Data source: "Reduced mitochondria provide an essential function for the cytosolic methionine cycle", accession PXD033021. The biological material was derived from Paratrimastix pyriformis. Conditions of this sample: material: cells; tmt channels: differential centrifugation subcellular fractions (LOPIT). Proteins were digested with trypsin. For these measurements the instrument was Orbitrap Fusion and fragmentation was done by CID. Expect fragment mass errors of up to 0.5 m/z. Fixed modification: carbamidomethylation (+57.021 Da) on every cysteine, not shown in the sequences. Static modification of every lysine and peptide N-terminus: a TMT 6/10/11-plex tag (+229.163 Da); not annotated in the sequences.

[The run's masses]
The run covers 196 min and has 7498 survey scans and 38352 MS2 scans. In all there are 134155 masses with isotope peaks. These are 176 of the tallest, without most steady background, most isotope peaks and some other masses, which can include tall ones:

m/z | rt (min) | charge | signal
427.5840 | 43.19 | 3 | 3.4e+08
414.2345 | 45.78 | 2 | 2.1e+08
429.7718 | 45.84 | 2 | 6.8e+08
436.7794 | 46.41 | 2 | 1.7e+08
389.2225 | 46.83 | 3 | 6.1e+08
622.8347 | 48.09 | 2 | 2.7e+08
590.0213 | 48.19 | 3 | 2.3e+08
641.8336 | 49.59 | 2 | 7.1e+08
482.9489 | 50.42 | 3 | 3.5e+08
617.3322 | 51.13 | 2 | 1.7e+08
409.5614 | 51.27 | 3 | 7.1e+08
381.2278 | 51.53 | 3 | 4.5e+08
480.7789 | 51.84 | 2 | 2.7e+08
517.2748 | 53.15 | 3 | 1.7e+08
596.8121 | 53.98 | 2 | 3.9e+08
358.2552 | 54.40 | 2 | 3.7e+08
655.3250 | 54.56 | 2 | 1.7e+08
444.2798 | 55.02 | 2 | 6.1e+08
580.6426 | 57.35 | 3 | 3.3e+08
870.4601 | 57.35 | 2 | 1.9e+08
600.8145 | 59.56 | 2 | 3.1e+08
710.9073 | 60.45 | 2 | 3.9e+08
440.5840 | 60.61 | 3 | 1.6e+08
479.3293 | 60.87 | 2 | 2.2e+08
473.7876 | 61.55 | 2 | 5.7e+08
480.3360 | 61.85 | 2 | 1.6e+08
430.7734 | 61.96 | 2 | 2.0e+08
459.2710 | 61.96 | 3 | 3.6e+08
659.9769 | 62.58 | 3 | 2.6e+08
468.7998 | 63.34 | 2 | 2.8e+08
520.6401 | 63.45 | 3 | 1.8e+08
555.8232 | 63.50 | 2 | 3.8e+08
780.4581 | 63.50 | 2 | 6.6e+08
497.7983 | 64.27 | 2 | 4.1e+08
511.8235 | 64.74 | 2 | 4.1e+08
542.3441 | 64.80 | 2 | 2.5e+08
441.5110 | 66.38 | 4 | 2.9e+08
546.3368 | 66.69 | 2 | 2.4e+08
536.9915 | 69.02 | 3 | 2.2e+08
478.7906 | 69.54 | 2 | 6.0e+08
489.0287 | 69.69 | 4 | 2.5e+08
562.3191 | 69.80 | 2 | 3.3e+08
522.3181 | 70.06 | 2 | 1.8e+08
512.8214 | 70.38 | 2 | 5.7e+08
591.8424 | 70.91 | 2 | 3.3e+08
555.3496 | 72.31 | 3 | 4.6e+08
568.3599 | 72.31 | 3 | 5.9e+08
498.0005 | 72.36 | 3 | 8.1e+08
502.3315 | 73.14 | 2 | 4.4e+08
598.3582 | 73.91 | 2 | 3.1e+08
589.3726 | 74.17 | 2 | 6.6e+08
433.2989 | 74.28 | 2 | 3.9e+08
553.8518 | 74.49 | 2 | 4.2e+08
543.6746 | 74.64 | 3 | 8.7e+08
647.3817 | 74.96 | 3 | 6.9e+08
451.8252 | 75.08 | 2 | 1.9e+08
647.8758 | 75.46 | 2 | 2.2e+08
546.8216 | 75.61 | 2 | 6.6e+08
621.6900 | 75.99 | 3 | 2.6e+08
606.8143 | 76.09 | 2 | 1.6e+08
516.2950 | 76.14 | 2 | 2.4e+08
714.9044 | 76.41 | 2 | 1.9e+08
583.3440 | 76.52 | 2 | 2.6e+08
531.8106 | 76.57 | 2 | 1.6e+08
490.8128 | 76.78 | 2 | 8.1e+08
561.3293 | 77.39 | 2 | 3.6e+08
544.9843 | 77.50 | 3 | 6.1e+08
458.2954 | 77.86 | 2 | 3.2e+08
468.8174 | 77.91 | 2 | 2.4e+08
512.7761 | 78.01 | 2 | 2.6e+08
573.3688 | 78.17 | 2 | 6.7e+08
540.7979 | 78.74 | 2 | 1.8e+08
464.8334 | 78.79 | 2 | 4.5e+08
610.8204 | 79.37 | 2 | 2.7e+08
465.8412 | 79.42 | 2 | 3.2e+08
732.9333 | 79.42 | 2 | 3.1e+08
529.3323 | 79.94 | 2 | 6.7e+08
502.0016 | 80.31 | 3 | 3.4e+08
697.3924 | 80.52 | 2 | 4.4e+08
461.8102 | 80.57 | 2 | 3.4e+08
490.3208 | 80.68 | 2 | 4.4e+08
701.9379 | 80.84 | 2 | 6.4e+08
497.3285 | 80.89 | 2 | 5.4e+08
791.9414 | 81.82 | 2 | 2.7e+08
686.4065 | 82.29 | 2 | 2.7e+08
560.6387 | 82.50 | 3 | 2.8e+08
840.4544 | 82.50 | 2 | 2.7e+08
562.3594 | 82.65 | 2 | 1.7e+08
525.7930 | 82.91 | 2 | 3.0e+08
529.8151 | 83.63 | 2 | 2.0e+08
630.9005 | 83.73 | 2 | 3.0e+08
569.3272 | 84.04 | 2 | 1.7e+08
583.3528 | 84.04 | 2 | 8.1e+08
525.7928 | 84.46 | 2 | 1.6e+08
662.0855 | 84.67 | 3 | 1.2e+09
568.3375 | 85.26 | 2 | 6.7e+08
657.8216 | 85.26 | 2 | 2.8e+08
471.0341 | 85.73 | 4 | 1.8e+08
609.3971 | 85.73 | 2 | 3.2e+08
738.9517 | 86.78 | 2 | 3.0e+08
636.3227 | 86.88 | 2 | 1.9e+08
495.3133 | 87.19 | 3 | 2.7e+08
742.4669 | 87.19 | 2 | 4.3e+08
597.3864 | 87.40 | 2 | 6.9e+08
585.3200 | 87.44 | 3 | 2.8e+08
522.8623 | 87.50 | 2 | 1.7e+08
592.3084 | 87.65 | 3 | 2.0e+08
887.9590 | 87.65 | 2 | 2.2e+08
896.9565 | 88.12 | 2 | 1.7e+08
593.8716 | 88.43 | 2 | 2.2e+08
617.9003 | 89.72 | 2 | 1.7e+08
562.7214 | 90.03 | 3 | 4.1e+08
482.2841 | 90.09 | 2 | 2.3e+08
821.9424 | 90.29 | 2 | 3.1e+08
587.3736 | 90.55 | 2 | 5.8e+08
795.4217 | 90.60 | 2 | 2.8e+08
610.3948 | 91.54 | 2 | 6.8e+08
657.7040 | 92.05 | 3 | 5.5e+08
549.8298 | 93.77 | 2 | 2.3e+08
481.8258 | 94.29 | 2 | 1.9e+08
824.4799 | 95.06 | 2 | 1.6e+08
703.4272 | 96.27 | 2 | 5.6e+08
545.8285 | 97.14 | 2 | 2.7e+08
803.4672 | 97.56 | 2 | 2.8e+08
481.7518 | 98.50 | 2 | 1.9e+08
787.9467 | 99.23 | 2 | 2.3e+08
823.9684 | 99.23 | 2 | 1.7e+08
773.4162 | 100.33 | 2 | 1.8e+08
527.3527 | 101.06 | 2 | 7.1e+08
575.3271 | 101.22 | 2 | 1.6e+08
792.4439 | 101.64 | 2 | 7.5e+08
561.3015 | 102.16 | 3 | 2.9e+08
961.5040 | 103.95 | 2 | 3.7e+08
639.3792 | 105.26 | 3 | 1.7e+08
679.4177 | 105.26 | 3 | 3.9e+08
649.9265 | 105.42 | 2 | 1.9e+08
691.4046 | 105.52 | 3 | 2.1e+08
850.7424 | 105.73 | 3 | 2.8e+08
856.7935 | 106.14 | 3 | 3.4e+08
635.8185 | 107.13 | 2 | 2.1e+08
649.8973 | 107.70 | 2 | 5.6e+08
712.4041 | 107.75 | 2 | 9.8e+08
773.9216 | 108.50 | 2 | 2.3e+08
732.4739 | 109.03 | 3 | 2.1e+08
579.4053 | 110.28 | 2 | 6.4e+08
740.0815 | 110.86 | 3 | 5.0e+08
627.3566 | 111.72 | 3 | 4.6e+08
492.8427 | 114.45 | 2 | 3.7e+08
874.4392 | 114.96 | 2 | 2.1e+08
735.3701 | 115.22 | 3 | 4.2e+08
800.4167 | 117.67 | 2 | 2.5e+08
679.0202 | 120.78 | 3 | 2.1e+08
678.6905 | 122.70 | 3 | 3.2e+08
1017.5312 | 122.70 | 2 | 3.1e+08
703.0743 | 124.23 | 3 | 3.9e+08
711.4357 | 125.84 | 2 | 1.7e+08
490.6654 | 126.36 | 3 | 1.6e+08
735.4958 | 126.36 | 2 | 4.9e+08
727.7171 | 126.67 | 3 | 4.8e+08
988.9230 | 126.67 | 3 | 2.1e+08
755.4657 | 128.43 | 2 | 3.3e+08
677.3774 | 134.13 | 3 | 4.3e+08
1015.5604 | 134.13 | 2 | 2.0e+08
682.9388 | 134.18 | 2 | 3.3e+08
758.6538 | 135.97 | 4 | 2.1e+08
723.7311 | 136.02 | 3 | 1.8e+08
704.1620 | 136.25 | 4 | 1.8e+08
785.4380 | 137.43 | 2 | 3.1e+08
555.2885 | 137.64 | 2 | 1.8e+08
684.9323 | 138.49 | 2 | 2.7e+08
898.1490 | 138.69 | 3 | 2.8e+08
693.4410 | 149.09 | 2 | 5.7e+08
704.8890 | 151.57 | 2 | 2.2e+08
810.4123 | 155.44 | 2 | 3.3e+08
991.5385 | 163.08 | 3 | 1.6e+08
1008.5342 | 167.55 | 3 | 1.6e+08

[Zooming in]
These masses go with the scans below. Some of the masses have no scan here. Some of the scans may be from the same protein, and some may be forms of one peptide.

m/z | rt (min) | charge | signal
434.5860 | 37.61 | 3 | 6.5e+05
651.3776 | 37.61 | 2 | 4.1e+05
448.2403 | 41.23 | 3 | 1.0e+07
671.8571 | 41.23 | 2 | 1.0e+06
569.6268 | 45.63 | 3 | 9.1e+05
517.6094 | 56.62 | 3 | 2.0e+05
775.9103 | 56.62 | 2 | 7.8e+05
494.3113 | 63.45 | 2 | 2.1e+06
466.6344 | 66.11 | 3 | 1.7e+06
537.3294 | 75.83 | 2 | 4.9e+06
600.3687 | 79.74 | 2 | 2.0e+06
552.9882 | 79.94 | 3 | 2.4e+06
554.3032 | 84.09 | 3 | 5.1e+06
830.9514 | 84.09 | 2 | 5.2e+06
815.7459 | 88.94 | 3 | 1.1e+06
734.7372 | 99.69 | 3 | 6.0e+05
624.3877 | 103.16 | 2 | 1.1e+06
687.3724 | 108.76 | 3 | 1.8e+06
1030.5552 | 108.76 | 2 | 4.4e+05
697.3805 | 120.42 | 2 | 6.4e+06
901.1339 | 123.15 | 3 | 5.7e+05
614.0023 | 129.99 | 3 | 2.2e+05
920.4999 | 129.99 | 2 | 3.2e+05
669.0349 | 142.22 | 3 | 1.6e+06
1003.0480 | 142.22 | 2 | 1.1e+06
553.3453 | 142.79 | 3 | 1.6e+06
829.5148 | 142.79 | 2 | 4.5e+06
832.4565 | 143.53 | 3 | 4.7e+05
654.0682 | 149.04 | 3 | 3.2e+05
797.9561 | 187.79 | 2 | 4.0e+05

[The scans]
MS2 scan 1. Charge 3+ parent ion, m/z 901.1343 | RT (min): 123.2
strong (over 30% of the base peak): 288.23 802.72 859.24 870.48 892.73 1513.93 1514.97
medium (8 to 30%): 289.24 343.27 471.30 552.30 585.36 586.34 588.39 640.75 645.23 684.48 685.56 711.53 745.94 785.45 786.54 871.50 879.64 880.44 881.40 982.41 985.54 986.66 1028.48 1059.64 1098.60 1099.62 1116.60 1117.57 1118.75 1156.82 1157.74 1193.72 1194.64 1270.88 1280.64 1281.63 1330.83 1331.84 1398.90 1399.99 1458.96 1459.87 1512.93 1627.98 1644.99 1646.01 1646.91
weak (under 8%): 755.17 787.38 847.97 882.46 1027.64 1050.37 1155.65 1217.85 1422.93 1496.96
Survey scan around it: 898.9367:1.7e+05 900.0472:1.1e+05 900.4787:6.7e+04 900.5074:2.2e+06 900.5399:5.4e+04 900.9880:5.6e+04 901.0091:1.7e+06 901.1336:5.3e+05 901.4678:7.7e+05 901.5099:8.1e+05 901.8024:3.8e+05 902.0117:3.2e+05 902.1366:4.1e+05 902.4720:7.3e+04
Top hit: AGGQTCGCTASPLLLDPTSPVLTR
Estimated probability: 0.90
Interpreted peaks: 870.48 = y8, 859.24 = b15 2+, 802.72 = b14 2+, 985.54 = y9, 986.66 = y9 isotope, 585.36 = y5, 871.50 = y8 isotope, 1280.64 = b11, 1193.72 = y11-H2O, 711.53 = y13 2+, 745.94 = b13 2+ or y14-H2O 2+, 1281.63 = b11 isotope, 1098.60 = y10, 471.30 = y4-NH3, 1099.62 = y10 isotope, 640.75 = b11 2+, 755.17 = y14 2+

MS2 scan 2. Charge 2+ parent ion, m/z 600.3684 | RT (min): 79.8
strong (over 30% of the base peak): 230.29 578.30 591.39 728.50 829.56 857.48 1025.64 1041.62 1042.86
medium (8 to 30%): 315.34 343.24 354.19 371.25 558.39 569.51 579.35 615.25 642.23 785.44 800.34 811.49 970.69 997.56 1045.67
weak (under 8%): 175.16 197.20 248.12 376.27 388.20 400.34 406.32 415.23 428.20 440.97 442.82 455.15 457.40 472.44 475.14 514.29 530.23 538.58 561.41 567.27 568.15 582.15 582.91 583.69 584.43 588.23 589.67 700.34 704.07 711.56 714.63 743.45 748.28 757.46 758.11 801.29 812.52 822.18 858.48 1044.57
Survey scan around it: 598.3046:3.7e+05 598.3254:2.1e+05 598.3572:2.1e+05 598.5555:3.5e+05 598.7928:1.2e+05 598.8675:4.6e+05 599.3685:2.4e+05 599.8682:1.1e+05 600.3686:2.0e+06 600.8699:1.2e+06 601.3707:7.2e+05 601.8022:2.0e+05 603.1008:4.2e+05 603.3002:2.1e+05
Top hit: LGGTGLTPVR
Estimated probability: 0.99
Interpreted peaks: 829.56 = b7, 857.48 = y9, 591.39 = precursor-H2O 2+, 1025.64 = b9, 728.50 = b6, 354.19 = y3-NH3, 343.24 = b1, 371.25 = y3, 800.34 = y8, 642.23 = y6, 997.56 = a9, 315.34 = a1, 558.39 = b4, 615.25 = b5, 811.49 = b7-H2O, 175.16 = y1, 457.40 = b3, 400.34 = b2, 472.44 = y4, 801.29 = y8 isotope, 567.27 = y5-H2O, 858.48 = y9 isotope, 743.45 = y7

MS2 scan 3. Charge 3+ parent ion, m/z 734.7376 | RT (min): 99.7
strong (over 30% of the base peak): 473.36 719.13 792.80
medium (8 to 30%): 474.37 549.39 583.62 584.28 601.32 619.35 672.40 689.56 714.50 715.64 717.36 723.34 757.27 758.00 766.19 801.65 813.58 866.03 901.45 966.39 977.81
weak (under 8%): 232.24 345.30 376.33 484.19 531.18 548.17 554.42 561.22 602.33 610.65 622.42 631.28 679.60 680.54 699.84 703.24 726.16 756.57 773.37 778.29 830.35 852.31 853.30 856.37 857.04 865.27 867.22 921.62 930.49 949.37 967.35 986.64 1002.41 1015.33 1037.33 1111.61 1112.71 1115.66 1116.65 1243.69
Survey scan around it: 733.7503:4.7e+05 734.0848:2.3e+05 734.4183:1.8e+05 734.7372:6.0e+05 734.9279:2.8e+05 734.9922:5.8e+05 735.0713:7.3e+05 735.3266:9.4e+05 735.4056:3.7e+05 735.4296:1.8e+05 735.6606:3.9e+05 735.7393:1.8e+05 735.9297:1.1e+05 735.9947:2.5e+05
Top hit: VNNCLATLQDATAQPK
Estimated probability: 0.99
Interpreted peaks: 792.80 = b13-H2O 2+, 473.36 = y2, 766.19 = b12 2+, 601.32 = y3 or y9 2+, 549.39 = b8-H2O 2+, 474.37 = y2 isotope, 715.64 = b11 2+, 801.65 = b13 2+, 584.28 = y3-NH3, 717.36 = b4, 672.40 = y4, 901.45 = b6, 830.35 = b5, 1115.66 = b8, 1002.41 = b7, 1116.65 = b8 isotope, 376.33 = y1, 1243.69 = b9, 622.42 = b9 2+, 773.37 = y5

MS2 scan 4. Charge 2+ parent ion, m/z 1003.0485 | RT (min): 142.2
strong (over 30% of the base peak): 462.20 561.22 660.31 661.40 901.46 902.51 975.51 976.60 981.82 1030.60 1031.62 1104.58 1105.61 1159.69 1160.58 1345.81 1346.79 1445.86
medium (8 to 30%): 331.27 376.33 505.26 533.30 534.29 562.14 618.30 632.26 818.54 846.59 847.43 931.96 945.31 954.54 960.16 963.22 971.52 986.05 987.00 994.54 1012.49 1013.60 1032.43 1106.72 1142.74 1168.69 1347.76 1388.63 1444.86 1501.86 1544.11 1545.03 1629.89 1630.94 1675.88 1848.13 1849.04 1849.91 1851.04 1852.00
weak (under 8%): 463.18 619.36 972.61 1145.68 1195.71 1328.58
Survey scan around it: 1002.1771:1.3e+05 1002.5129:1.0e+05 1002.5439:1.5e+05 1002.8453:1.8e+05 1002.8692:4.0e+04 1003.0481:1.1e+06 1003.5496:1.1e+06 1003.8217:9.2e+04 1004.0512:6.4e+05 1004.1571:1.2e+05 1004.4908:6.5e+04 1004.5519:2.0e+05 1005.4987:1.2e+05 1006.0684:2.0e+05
Top hit: TMVVWEEPWLEK
Estimated probability: 0.99
Interpreted peaks: 901.46 = y5, 561.22 = b3, 1104.58 = b7, 660.31 = b4, 1345.81 = y8, 975.51 = b6, 462.20 = b2, 1159.69 = y7, 1030.60 = y6, 1444.86 = y9, 505.26 = y2, 846.59 = b5, 562.14 = b3 isotope, 533.30 = a3, 376.33 = y1, 618.30 = y3, 1013.60 = y6-NH3, 1012.49 = y6-H2O, 818.54 = a5, 331.27 = b1, 1629.89 = b11, 1328.58 = y8-NH3, 619.36 = y3 isotope, 463.18 = b2 isotope

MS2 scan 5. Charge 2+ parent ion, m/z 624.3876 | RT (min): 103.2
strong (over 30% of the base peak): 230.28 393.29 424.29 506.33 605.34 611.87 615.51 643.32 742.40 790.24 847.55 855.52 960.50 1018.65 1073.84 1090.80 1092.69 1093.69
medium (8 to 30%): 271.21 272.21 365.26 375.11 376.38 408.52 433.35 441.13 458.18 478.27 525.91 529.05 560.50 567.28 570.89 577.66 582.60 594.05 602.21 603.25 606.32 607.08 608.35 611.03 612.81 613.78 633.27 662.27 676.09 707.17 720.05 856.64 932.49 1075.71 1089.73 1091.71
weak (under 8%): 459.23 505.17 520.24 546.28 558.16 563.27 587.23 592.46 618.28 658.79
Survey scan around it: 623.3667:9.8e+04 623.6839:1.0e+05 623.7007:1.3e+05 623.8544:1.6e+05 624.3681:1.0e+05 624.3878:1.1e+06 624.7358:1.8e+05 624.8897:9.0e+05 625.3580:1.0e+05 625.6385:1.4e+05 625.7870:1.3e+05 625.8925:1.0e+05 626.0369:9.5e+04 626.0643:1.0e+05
Top hit: YLVGQGLLR
Estimated probability: 0.99
Interpreted peaks: 615.51 = precursor-H2O 2+, 855.52 = y8, 605.34 = b3, 960.50 = b7, 742.40 = y7, 393.29 = b1, 506.33 = b2, 1073.84 = b8, 790.24 = b5, 847.55 = b6, 643.32 = y6, 365.26 = a1, 458.18 = y4, 662.27 = b4, 606.32 = b3 isotope, 271.21 = y2-NH3, 856.64 = y8 isotope, 478.27 = a2, 587.23 = b3-H2O, 459.23 = y4 isotope

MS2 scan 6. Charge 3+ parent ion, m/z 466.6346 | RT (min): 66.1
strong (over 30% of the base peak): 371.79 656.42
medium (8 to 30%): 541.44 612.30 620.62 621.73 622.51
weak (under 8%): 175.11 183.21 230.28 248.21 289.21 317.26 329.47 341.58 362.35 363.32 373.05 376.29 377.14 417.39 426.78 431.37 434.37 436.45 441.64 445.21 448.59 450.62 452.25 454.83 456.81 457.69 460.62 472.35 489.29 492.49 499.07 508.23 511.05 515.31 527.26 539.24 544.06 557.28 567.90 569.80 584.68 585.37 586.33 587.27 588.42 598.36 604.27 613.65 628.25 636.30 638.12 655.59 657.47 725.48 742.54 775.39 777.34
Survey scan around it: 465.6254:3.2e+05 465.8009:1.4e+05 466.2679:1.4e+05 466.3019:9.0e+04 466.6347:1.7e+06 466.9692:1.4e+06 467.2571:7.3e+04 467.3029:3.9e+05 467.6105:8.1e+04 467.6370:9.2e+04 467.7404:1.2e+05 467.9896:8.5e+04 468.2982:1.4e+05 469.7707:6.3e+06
Top hit: SPLEPIKR
Estimated probability: 0.85
Interpreted peaks: 371.79 = y4 2+, 656.42 = b4, 612.30 = b7 2+, 541.44 = y7 2+, 527.26 = b3, 317.26 = b1, 657.47 = b4 isotope, 175.11 = y1

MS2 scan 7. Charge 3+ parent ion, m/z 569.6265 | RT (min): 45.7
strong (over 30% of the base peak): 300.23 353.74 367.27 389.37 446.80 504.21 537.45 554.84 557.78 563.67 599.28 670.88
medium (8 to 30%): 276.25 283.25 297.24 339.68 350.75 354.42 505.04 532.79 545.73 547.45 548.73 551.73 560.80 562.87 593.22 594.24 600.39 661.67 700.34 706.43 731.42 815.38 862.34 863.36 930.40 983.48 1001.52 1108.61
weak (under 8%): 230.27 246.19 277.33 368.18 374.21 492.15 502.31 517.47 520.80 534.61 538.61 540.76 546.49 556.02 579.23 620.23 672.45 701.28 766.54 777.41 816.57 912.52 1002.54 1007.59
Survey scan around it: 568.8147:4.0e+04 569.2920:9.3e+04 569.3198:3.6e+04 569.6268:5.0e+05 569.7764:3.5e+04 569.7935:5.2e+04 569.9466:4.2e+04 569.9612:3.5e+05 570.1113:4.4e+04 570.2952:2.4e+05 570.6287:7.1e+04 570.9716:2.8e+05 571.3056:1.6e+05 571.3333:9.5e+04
Top hit: HPEIADDTPQQAR
Estimated probability: 0.99
Interpreted peaks: 554.84 = b8 2+, 599.28 = y5, 563.67 = precursor-H2O 3+, 504.21 = b7 2+, 353.74 = b4 2+, 446.80 = b6 2+, 389.37 = b5 2+, 557.78 = y10 2+, 670.88 = y12 2+, 367.27 = b1, 300.23 = y5 2+, 548.73 = y10-H2O 2+, 297.24 = b3 2+, 545.73 = b8-H2O 2+, 930.40 = y8, 593.22 = b3, 815.38 = y7, 700.34 = y6, 1001.52 = y9, 706.43 = b4, 731.42 = b11 2+, 1108.61 = b8, 600.39 = y5 isotope, 350.75 = y6 2+, 594.24 = b3 isotope, 374.21 = y3, 777.41 = b5, 701.28 = y6 isotope, 502.31 = y4, 246.19 = y2, 1007.59 = b7, 1002.54 = y9 isotope, 816.57 = y7 isotope, 368.18 = b1 isotope

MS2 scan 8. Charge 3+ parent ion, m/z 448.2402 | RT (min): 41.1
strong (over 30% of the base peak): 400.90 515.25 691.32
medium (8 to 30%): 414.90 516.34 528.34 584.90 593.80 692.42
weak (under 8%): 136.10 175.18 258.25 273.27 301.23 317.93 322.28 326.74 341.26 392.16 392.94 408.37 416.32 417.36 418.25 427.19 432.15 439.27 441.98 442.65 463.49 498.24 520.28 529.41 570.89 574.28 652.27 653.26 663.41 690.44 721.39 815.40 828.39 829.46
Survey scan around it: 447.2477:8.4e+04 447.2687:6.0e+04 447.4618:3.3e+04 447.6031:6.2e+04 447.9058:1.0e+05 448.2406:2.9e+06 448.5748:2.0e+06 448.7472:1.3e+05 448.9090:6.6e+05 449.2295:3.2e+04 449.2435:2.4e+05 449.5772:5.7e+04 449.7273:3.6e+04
Top hit: GLQYHPNER
Estimated probability: 0.99
Interpreted peaks: 515.25 = y4, 691.32 = b4, 414.90 = b5 2+, 528.34 = b3, 516.34 = y4 isotope, 584.90 = b8 2+, 692.42 = b4 isotope, 652.27 = y5, 326.74 = y5 2+, 258.25 = y4 2+, 175.18 = y1, 418.25 = y3, 828.39 = b5, 529.41 = b3 isotope, 136.10 = imm Y, 498.24 = y4-NH3, 653.26 = y5 isotope, 815.40 = y6, 829.46 = b5 isotope

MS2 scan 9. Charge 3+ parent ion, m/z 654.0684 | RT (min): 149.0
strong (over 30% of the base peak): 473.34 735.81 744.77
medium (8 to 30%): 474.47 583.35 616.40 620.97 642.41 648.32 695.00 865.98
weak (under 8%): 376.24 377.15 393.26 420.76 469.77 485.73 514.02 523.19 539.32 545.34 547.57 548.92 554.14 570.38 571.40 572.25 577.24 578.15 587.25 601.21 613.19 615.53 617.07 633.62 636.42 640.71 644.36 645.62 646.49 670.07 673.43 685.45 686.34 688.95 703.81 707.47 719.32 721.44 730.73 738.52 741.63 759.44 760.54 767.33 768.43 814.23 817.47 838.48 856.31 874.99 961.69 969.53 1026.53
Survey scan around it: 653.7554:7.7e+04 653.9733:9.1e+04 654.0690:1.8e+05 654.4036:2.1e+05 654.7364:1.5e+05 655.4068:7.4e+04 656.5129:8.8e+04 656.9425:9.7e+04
Top hit: LVLDSVIGFGGTVPK
Estimated probability: 0.99
Interpreted peaks: 735.81 = b13-H2O 2+, 473.34 = y2, 744.77 = b13 2+, 642.41 = a4, 474.47 = y2 isotope, 648.32 = precursor-H2O 3+, 695.00 = b12 2+, 376.24 = y1, 673.43 = y4, 969.53 = b7, 1026.53 = b8

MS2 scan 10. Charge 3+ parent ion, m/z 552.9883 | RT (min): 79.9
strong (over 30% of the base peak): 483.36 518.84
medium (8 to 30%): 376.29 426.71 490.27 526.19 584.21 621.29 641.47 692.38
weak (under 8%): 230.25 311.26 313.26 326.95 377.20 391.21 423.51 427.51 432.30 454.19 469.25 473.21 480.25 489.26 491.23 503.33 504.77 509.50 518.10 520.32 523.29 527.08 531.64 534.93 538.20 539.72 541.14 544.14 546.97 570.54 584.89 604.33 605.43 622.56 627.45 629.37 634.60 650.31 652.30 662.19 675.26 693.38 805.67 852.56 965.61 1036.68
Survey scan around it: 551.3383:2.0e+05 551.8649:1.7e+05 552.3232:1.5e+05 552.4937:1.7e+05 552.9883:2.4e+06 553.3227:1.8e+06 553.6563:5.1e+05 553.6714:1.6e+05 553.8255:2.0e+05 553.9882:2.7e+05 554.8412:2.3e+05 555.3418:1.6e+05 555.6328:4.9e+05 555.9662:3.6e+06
Top hit: SHVVEALAMNK
Estimated probability: 0.99
Interpreted peaks: 518.84 = b8 2+, 483.36 = b7 2+, 426.71 = b6 2+, 490.27 = y2, 621.29 = y3, 641.47 = b10 2+, 584.21 = b9 2+, 692.38 = y4, 376.29 = y1, 546.97 = precursor-H2O 3+, 604.33 = y3-NH3, 473.21 = y2-NH3, 491.23 = y2 isotope, 675.26 = y4-NH3, 391.21 = b5 2+, 311.26 = y3 2+, 377.20 = y1 isotope, 605.43 = y3-NH3 isotope, 693.38 = y4 isotope

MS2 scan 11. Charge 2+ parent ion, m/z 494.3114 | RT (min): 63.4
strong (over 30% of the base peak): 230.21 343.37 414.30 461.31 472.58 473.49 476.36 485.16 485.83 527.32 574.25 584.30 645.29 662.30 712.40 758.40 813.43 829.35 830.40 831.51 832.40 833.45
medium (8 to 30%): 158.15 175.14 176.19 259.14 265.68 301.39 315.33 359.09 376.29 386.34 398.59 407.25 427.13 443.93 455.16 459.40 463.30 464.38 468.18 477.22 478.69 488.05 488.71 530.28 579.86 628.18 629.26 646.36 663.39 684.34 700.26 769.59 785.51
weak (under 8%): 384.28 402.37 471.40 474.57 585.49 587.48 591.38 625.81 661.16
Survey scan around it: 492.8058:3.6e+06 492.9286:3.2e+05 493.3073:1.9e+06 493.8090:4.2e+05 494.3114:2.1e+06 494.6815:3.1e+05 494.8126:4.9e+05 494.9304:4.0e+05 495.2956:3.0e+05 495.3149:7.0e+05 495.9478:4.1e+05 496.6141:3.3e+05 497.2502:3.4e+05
Top hit: LALGQTR
Estimated probability: 0.99
Interpreted peaks: 645.29 = y6, 712.40 = b5, 527.32 = b3, 485.16 = precursor-H2O 2+, 414.30 = b2, 813.43 = b6, 574.25 = y5, 461.31 = y4, 584.30 = b4, 175.14 = y1, 259.14 = y2-NH3, 386.34 = a2, 646.36 = y6 isotope, 585.49 = b4 isotope

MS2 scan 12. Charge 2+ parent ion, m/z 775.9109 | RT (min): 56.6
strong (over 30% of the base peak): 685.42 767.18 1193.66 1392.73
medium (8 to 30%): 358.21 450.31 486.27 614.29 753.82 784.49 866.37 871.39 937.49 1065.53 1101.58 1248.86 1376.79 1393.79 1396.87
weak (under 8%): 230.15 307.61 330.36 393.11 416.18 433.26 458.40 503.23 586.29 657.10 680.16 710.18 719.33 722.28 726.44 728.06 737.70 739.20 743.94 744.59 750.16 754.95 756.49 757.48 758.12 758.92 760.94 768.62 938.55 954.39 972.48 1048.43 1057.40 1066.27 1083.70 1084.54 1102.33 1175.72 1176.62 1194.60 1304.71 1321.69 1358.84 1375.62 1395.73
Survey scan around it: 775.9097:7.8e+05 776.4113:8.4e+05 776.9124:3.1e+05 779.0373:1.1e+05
Top hit: QQQAVSTEFQR
Estimated probability: 0.99
Interpreted peaks: 685.42 = b4, 1193.66 = y10, 1101.58 = b8, 784.49 = b5, 937.49 = y8, 450.31 = y3, 614.29 = b3, 486.27 = b2, 358.21 = b1, 1065.53 = y9, 866.37 = y7, 1376.79 = b10, 871.39 = b6, 1248.86 = b9, 1083.70 = b8-H2O, 1176.62 = y10-NH3, 330.36 = a1, 972.48 = b7, 756.49 = a5, 954.39 = b7-H2O, 586.29 = a3, 1194.60 = y10 isotope, 1048.43 = y9-NH3, 1175.72 = y10-H2O, 938.55 = y8 isotope, 458.40 = a2, 433.26 = y3-NH3, 1358.84 = b10-H2O

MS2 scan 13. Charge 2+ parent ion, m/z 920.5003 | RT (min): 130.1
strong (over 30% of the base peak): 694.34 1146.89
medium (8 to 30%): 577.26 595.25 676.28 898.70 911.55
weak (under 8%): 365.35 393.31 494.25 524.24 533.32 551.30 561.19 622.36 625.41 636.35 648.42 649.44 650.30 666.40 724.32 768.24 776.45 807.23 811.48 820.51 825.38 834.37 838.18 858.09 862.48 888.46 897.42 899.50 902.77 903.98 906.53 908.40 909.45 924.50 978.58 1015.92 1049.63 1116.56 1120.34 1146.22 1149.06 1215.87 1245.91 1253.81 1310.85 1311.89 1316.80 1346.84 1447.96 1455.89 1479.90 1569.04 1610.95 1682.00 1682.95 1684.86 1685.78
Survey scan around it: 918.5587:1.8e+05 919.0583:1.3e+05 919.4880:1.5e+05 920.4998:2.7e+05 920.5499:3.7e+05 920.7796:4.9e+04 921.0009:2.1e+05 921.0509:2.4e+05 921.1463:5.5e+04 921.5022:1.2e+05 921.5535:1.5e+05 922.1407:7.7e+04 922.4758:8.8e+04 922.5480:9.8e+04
Top hit: MYTVTVPTMAVELR
Estimated probability: 0.90
Interpreted peaks: 911.55 = precursor-H2O 2+, 1116.56 = y10, 825.38 = b5, 1316.80 = y12, 906.53 = b6-H2O, 524.24 = b2, 724.32 = b4, 625.41 = b3, 1479.90 = y13, 924.50 = b6

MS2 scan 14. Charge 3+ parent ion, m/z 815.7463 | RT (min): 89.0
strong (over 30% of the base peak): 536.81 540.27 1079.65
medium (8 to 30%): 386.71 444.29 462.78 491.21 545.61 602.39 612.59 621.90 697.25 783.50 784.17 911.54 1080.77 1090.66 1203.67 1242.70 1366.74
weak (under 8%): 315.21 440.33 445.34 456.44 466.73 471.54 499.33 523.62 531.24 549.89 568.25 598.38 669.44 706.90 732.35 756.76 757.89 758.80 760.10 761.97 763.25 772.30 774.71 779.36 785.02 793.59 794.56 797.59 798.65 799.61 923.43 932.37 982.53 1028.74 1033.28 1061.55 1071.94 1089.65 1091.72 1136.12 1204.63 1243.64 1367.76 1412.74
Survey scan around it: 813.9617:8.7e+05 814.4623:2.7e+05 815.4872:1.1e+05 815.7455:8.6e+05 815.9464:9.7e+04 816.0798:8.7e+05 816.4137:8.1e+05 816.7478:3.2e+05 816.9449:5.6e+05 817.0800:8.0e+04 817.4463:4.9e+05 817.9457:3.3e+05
Top hit: TLPACCTGLYPATIEQHGAR
Estimated probability: 0.99
Interpreted peaks: 1079.65 = y10, 540.27 = y10 2+, 1080.77 = y10 isotope, 1366.74 = b10, 1203.67 = b9, 1090.66 = b8, 621.90 = y11 2+, 1242.70 = y11, 602.39 = b9 2+, 612.59 = b4, 911.54 = y8, 697.25 = y6, 444.29 = b2, 386.71 = b5 2+, 982.53 = y9, 568.25 = y5, 1243.64 = y11 isotope, 1204.63 = b9 isotope, 1367.76 = b10 isotope, 1136.12 = b19 2+, 932.37 = b6, 440.33 = y4, 706.90 = y13 2+, 445.34 = b2 isotope, 1091.72 = b8 isotope, 1412.74 = y13

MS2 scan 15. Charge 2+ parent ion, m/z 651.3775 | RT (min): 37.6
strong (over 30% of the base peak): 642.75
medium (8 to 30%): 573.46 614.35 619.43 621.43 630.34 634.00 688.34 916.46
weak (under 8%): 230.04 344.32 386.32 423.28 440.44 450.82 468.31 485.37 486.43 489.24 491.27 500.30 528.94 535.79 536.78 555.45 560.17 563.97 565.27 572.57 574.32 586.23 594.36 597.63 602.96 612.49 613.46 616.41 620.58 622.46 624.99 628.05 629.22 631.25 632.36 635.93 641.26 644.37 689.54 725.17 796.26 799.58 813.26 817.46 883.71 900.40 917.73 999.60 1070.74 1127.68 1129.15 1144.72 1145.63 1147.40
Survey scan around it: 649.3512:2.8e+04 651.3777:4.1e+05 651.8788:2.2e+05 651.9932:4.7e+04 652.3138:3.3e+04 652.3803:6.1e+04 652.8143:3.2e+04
Top hit: RVEGAASVAGR
Estimated probability: 0.99
Interpreted peaks: 642.75 = precursor-H2O 2+, 688.34 = y8, 916.46 = y10, 614.35 = b3, 386.32 = b1, 1127.68 = b10, 817.46 = y9, 500.30 = b8 2+, 900.40 = b7, 999.60 = b8, 485.37 = b2, 689.54 = y8 isotope

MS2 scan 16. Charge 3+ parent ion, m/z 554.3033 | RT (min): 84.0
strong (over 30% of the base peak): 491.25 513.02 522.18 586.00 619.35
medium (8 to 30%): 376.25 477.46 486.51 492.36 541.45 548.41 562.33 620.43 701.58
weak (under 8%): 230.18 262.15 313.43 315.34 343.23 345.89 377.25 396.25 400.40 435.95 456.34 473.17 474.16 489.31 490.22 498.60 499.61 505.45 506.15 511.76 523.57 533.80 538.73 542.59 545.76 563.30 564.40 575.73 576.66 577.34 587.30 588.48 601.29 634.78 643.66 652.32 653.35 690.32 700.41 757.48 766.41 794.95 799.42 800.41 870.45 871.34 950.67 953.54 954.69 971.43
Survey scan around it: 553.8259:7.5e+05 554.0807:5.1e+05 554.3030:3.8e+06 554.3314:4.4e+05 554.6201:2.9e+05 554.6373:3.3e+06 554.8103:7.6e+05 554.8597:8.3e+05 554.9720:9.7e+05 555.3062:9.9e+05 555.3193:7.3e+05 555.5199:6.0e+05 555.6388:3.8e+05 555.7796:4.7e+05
Top hit: TSYAFATAGADK
Estimated probability: 0.99
Interpreted peaks: 513.02 = b8-H2O 2+, 522.18 = b8 2+, 586.00 = b10 2+, 619.35 = y4, 491.25 = y2, 548.41 = precursor-H2O 3+, 486.51 = b7 2+, 376.25 = y1, 477.46 = b7-H2O 2+, 620.43 = y4 isotope, 562.33 = y3, 492.36 = y2 isotope, 690.32 = y5, 396.25 = y6 2+, 870.45 = b6, 652.32 = b4, 601.29 = y4-H2O, 799.42 = b5, 505.45 = y8 2+, 377.25 = y1 isotope, 971.43 = b7, 800.41 = b5 isotope

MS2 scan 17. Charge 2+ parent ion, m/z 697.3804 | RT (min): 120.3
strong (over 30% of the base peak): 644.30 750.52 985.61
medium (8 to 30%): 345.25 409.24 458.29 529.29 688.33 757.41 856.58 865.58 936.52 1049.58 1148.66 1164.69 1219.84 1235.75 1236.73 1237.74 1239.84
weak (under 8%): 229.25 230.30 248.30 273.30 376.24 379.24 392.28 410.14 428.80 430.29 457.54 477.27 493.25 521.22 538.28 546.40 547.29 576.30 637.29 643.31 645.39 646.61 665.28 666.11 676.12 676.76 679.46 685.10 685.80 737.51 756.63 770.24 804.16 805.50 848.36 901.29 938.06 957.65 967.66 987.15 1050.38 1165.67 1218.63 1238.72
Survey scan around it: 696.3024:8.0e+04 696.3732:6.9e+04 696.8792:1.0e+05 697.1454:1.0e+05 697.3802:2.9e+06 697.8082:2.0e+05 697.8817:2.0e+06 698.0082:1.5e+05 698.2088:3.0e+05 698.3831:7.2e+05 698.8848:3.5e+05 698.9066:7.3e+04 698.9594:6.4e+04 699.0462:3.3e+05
Top hit: DIADLVEYAR
Estimated probability: 0.99
Interpreted peaks: 750.52 = y6, 644.30 = b4, 985.61 = b7, 757.41 = b5, 409.24 = y3, 345.25 = b1, 856.58 = b6, 936.52 = y8, 1049.58 = y9, 688.33 = precursor-H2O 2+, 458.29 = b2, 1219.84 = b9, 1148.66 = b8, 865.58 = y7, 529.29 = b3, 645.39 = b4 isotope, 430.29 = a2, 392.28 = y3-NH3, 538.28 = y4, 637.29 = y5, 521.22 = y4-NH3, 957.65 = a7, 229.25 = y2-NH3, 410.14 = y3 isotope

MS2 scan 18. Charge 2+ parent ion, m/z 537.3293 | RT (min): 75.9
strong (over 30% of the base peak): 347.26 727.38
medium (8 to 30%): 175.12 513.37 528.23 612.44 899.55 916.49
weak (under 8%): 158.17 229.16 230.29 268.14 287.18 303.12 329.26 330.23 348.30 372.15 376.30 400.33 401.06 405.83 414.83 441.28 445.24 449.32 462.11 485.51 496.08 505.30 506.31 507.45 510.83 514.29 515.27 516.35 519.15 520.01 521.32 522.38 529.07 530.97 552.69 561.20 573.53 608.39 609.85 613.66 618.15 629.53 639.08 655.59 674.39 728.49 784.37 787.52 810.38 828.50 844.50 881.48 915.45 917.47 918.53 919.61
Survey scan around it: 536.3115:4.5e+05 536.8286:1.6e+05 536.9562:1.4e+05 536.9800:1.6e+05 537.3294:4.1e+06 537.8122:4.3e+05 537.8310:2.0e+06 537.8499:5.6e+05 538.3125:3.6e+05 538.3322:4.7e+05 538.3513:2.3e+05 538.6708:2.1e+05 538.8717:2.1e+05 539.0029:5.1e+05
Top hit: GLLVDTAR
Estimated probability: 0.99
Interpreted peaks: 727.38 = b5, 347.26 = y3, 612.44 = b4, 528.23 = precursor-H2O 2+, 899.55 = b7, 513.37 = b3, 175.12 = y1, 400.33 = b2, 828.50 = b6, 674.39 = y6, 728.49 = b5 isotope, 287.18 = b1, 787.52 = y7, 881.48 = b7-H2O, 514.29 = b3 isotope

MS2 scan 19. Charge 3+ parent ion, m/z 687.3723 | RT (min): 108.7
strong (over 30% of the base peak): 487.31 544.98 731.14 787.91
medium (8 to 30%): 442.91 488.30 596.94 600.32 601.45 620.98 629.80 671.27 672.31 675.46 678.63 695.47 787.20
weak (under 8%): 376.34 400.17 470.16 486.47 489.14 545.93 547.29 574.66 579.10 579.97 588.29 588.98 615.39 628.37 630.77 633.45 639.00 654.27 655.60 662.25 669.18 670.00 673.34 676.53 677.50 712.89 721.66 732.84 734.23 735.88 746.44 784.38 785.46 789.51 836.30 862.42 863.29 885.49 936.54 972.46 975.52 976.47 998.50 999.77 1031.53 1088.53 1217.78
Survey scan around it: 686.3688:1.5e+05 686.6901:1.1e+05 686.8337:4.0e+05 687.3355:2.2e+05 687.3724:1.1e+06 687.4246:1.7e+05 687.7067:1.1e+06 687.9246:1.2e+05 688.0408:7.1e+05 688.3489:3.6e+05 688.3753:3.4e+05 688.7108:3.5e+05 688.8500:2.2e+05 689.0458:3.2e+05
Top hit: AVSQECALSTLALPTNR
Estimated probability: 0.99
Interpreted peaks: 731.14 = b12 2+, 487.31 = y4 or b3, 544.98 = b8 2+, 671.27 = y6, 600.32 = y5, 787.20 = y14 2+ or b13 2+, 629.80 = b10-H2O 2+, 695.47 = b11 2+, 672.31 = y6 isotope, 601.45 = y5 isotope, 975.52 = b7, 588.29 = b9 2+, 639.00 = b10 2+, 784.38 = y7, 400.17 = b2, 972.46 = y9, 976.47 = b7 isotope, 1088.53 = b8, 885.49 = y8, 785.46 = y7 isotope, 615.39 = b4

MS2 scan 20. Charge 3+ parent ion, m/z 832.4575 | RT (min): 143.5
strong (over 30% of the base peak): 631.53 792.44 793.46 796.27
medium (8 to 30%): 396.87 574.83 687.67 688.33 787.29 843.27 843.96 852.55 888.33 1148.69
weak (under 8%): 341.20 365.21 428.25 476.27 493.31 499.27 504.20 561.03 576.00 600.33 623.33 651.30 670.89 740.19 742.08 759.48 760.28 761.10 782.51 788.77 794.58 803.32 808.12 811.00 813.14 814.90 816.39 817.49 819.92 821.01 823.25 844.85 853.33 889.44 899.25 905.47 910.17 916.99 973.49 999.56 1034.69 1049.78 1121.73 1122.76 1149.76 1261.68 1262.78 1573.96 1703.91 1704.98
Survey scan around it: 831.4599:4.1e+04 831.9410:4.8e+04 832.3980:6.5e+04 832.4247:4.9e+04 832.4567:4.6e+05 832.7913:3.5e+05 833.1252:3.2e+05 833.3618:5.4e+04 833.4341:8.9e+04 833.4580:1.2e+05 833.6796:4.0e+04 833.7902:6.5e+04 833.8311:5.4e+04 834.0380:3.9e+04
Top hit: EGLACAGPYLIDTIPPVAGPVR
Estimated probability: 0.99
Interpreted peaks: 792.44 = y8, 793.46 = y8 isotope, 631.53 = b10 2+, 796.27 = b13 2+, 852.55 = b14 2+, 396.87 = y8 2+, 843.27 = b14-H2O 2+, 688.33 = b11 2+, 574.83 = b9 2+, 787.29 = b13-H2O 2+ or b13-NH3 2+, 888.33 = b7, 1148.69 = b9, 1261.68 = b10, 1262.78 = b10 isotope, 499.27 = y5, 1149.76 = b9 isotope, 760.28 = b5, 1703.91 = b14, 889.44 = b7 isotope, 600.33 = b4, 1121.73 = y11, 905.47 = y9, 1034.69 = b18 2+, 428.25 = y4, 761.10 = b5 isotope, 1122.76 = y11 isotope

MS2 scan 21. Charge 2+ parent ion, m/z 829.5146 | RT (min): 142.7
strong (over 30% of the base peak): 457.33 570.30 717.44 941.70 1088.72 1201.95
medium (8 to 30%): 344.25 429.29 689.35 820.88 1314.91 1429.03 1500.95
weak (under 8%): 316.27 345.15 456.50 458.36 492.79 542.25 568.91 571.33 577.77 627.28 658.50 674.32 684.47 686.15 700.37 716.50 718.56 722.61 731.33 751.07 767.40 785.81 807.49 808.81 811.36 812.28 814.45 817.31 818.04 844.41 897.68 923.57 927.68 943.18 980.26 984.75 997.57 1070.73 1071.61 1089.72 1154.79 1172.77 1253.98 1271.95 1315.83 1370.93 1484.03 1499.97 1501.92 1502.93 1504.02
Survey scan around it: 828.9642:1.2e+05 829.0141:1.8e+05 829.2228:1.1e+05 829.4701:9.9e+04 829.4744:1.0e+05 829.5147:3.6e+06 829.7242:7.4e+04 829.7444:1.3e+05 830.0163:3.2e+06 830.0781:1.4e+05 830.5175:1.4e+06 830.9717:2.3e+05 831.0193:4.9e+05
Top hit: NILFPLGSTVVIR
Estimated probability: 0.99
Interpreted peaks: 941.70 = y9, 717.44 = b4, 570.30 = b3, 1201.95 = y11, 1088.72 = y10, 457.33 = b2, 820.88 = precursor-H2O 2+, 344.25 = b1, 1314.91 = y12, 429.29 = a2, 689.35 = a4, 1484.03 = b12, 1089.72 = y10 isotope, 316.27 = a1, 718.56 = b4 isotope, 927.68 = b6, 1370.93 = b11, 1271.95 = b10, 1154.79 = b9-H2O, 1253.98 = b10-H2O, 923.57 = y9-H2O, 984.75 = b7, 814.45 = b5, 1070.73 = y10-H2O, 1315.83 = y12 isotope, 458.36 = b2 isotope, 700.37 = b4-NH3, 571.33 = b3 isotope, 1172.77 = b9

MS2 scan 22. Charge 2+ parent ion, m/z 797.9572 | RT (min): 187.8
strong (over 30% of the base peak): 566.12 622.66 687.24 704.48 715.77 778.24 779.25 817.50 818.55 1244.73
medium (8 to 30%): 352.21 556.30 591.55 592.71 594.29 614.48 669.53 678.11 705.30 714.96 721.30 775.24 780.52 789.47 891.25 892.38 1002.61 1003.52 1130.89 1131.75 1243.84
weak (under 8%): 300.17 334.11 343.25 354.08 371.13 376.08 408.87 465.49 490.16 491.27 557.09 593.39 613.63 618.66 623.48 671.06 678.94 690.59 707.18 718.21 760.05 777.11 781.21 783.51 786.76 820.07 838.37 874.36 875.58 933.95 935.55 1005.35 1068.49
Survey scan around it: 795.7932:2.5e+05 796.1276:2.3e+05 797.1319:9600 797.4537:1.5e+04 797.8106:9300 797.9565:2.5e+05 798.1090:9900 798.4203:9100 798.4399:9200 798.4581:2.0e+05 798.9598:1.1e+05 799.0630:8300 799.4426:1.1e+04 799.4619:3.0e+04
Top hit: IFTLIGQQLEGF
Estimated probability: 0.99
Interpreted peaks: 817.50 = b5, 778.24 = y7, 704.48 = b4, 1002.61 = b7, 705.30 = b4 isotope, 352.21 = y3, 1130.89 = b8, 1243.84 = b9, 591.55 = b3, 891.25 = y8, 721.30 = y6, 334.11 = y3-H2O, 593.39 = y5, 343.25 = b1

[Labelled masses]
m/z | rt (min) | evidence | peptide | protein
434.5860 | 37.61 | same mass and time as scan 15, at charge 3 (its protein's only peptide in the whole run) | RVEGAASVAGR | Uncharacterized protein (A0ABQ8UN29) (rests on one peptide)
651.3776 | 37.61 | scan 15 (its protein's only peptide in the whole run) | RVEGAASVAGR | Uncharacterized protein (A0ABQ8UN29) (rests on one peptide)
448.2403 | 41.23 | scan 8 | GLQYHPNER | Cilia- and flagella-associated protein 52 (A0ABQ8UDE3)
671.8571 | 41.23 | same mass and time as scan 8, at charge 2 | GLQYHPNER | Cilia- and flagella-associated protein 52 (A0ABQ8UDE3)
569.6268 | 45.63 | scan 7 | HPEIADDTPQQAR | DENN (AEX-3) domain (A0ABQ8UUY3)
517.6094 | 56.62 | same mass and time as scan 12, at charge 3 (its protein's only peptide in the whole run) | QQQAVSTEFQR | serine O-acetyltransferase (A0ABQ8UQC2) (rests on one peptide)
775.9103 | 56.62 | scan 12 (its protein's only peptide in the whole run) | QQQAVSTEFQR | serine O-acetyltransferase (A0ABQ8UQC2) (rests on one peptide)
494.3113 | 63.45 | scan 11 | LALGQTR | DENN (AEX-3) domain (A0ABQ8UUY3)
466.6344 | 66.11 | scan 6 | SPLEPIKR | DENN (AEX-3) domain (A0ABQ8UUY3)
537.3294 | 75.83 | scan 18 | GLLVDTAR | Beta-hexosaminidase (A0ABQ8UEY4)
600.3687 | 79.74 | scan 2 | LGGTGLTPVR | Uncharacterized protein (A0ABQ8UPS3)
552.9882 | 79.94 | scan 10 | SHVVEALAMNK | Beta-hexosaminidase (A0ABQ8UEY4)
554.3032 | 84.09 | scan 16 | TSYAFATAGADK | Cilia- and flagella-associated protein 52 (A0ABQ8UDE3)
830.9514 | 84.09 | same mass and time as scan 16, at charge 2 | TSYAFATAGADK | Cilia- and flagella-associated protein 52 (A0ABQ8UDE3)
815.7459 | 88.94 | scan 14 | TLPACCTGLYPATIEQHGAR | DENN (AEX-3) domain (A0ABQ8UUY3)
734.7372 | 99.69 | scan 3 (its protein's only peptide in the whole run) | VNNCLATLQDATAQPK | Uncharacterized protein (A0ABQ8UGB6) (rests on one peptide)
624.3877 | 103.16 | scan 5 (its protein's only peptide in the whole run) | YLVGQGLLR | Cap-specific mRNA (nucleoside-2'-O-)-methyltransferase 1 (A0ABQ8UQB3) (rests on one peptide)
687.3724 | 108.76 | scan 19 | AVSQECALSTLALPTNR | DENN (AEX-3) domain (A0ABQ8UUY3)
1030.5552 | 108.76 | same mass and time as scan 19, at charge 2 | AVSQECALSTLALPTNR | DENN (AEX-3) domain (A0ABQ8UUY3)
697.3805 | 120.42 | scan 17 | DIADLVEYAR | Beta-hexosaminidase (A0ABQ8UEY4)
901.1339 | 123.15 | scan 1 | AGGQTCGCTASPLLLDPTSPVLTR | Uncharacterized protein (A0ABQ8UPS3)
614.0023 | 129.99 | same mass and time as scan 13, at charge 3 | MYTVTVPTMAVELR | Cilia- and flagella-associated protein 52 (A0ABQ8UDE3)
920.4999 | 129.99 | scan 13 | MYTVTVPTMAVELR | Cilia- and flagella-associated protein 52 (A0ABQ8UDE3)
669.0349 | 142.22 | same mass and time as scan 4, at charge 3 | TMVVWEEPWLEK | Beta-hexosaminidase (A0ABQ8UEY4)
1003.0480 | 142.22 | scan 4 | TMVVWEEPWLEK | Beta-hexosaminidase (A0ABQ8UEY4)
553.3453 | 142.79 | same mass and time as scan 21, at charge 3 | NILFPLGSTVVIR | Cilia- and flagella-associated protein 52 (A0ABQ8UDE3)
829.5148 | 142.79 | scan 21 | NILFPLGSTVVIR | Cilia- and flagella-associated protein 52 (A0ABQ8UDE3)
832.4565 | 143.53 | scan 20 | EGLACAGPYLIDTIPPVAGPVR | Uncharacterized protein (A0ABQ8UPS3)
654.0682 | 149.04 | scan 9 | LVLDSVIGFGGTVPK | Cilia- and flagella-associated protein 52 (A0ABQ8UDE3)
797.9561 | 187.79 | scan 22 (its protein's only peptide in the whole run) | IFTLIGQQLEGF | RNA-binding protein 39 (A0ABQ8UD27) (rests on one peptide)

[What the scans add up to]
- Scans 1, 2 and 20: 3 peptides of Uncharacterized protein (PAPYR_4590, A0ABQ8UPS3). These scans cover residues 380-389, 780-801 and 1024-1047 of its 1442 residues.
- Scans 4, 10, 17 and 18: 4 peptides of Beta-hexosaminidase (PAPYR_6630, A0ABQ8UEY4). These scans cover residues 158-165, 175-185, 225-234 and 355-366 of its 518 residues.
- Scans 6, 7, 11, 14 and 19: 5 peptides of DENN (AEX-3) domain (PAPYR_1368, A0ABQ8UUY3). These scans cover residues 599-611, 1327-1346, 1517-1524, 1699-1715 and 2001-2007 of its 2133 residues.
- Scans 8, 9, 13, 16 and 21: 5 peptides of Cilia- and flagella-associated protein 52 (PAPYR_7297, A0ABQ8UDE3). These scans cover residues 12-48, 380-393 and 645-656 of its 788 residues.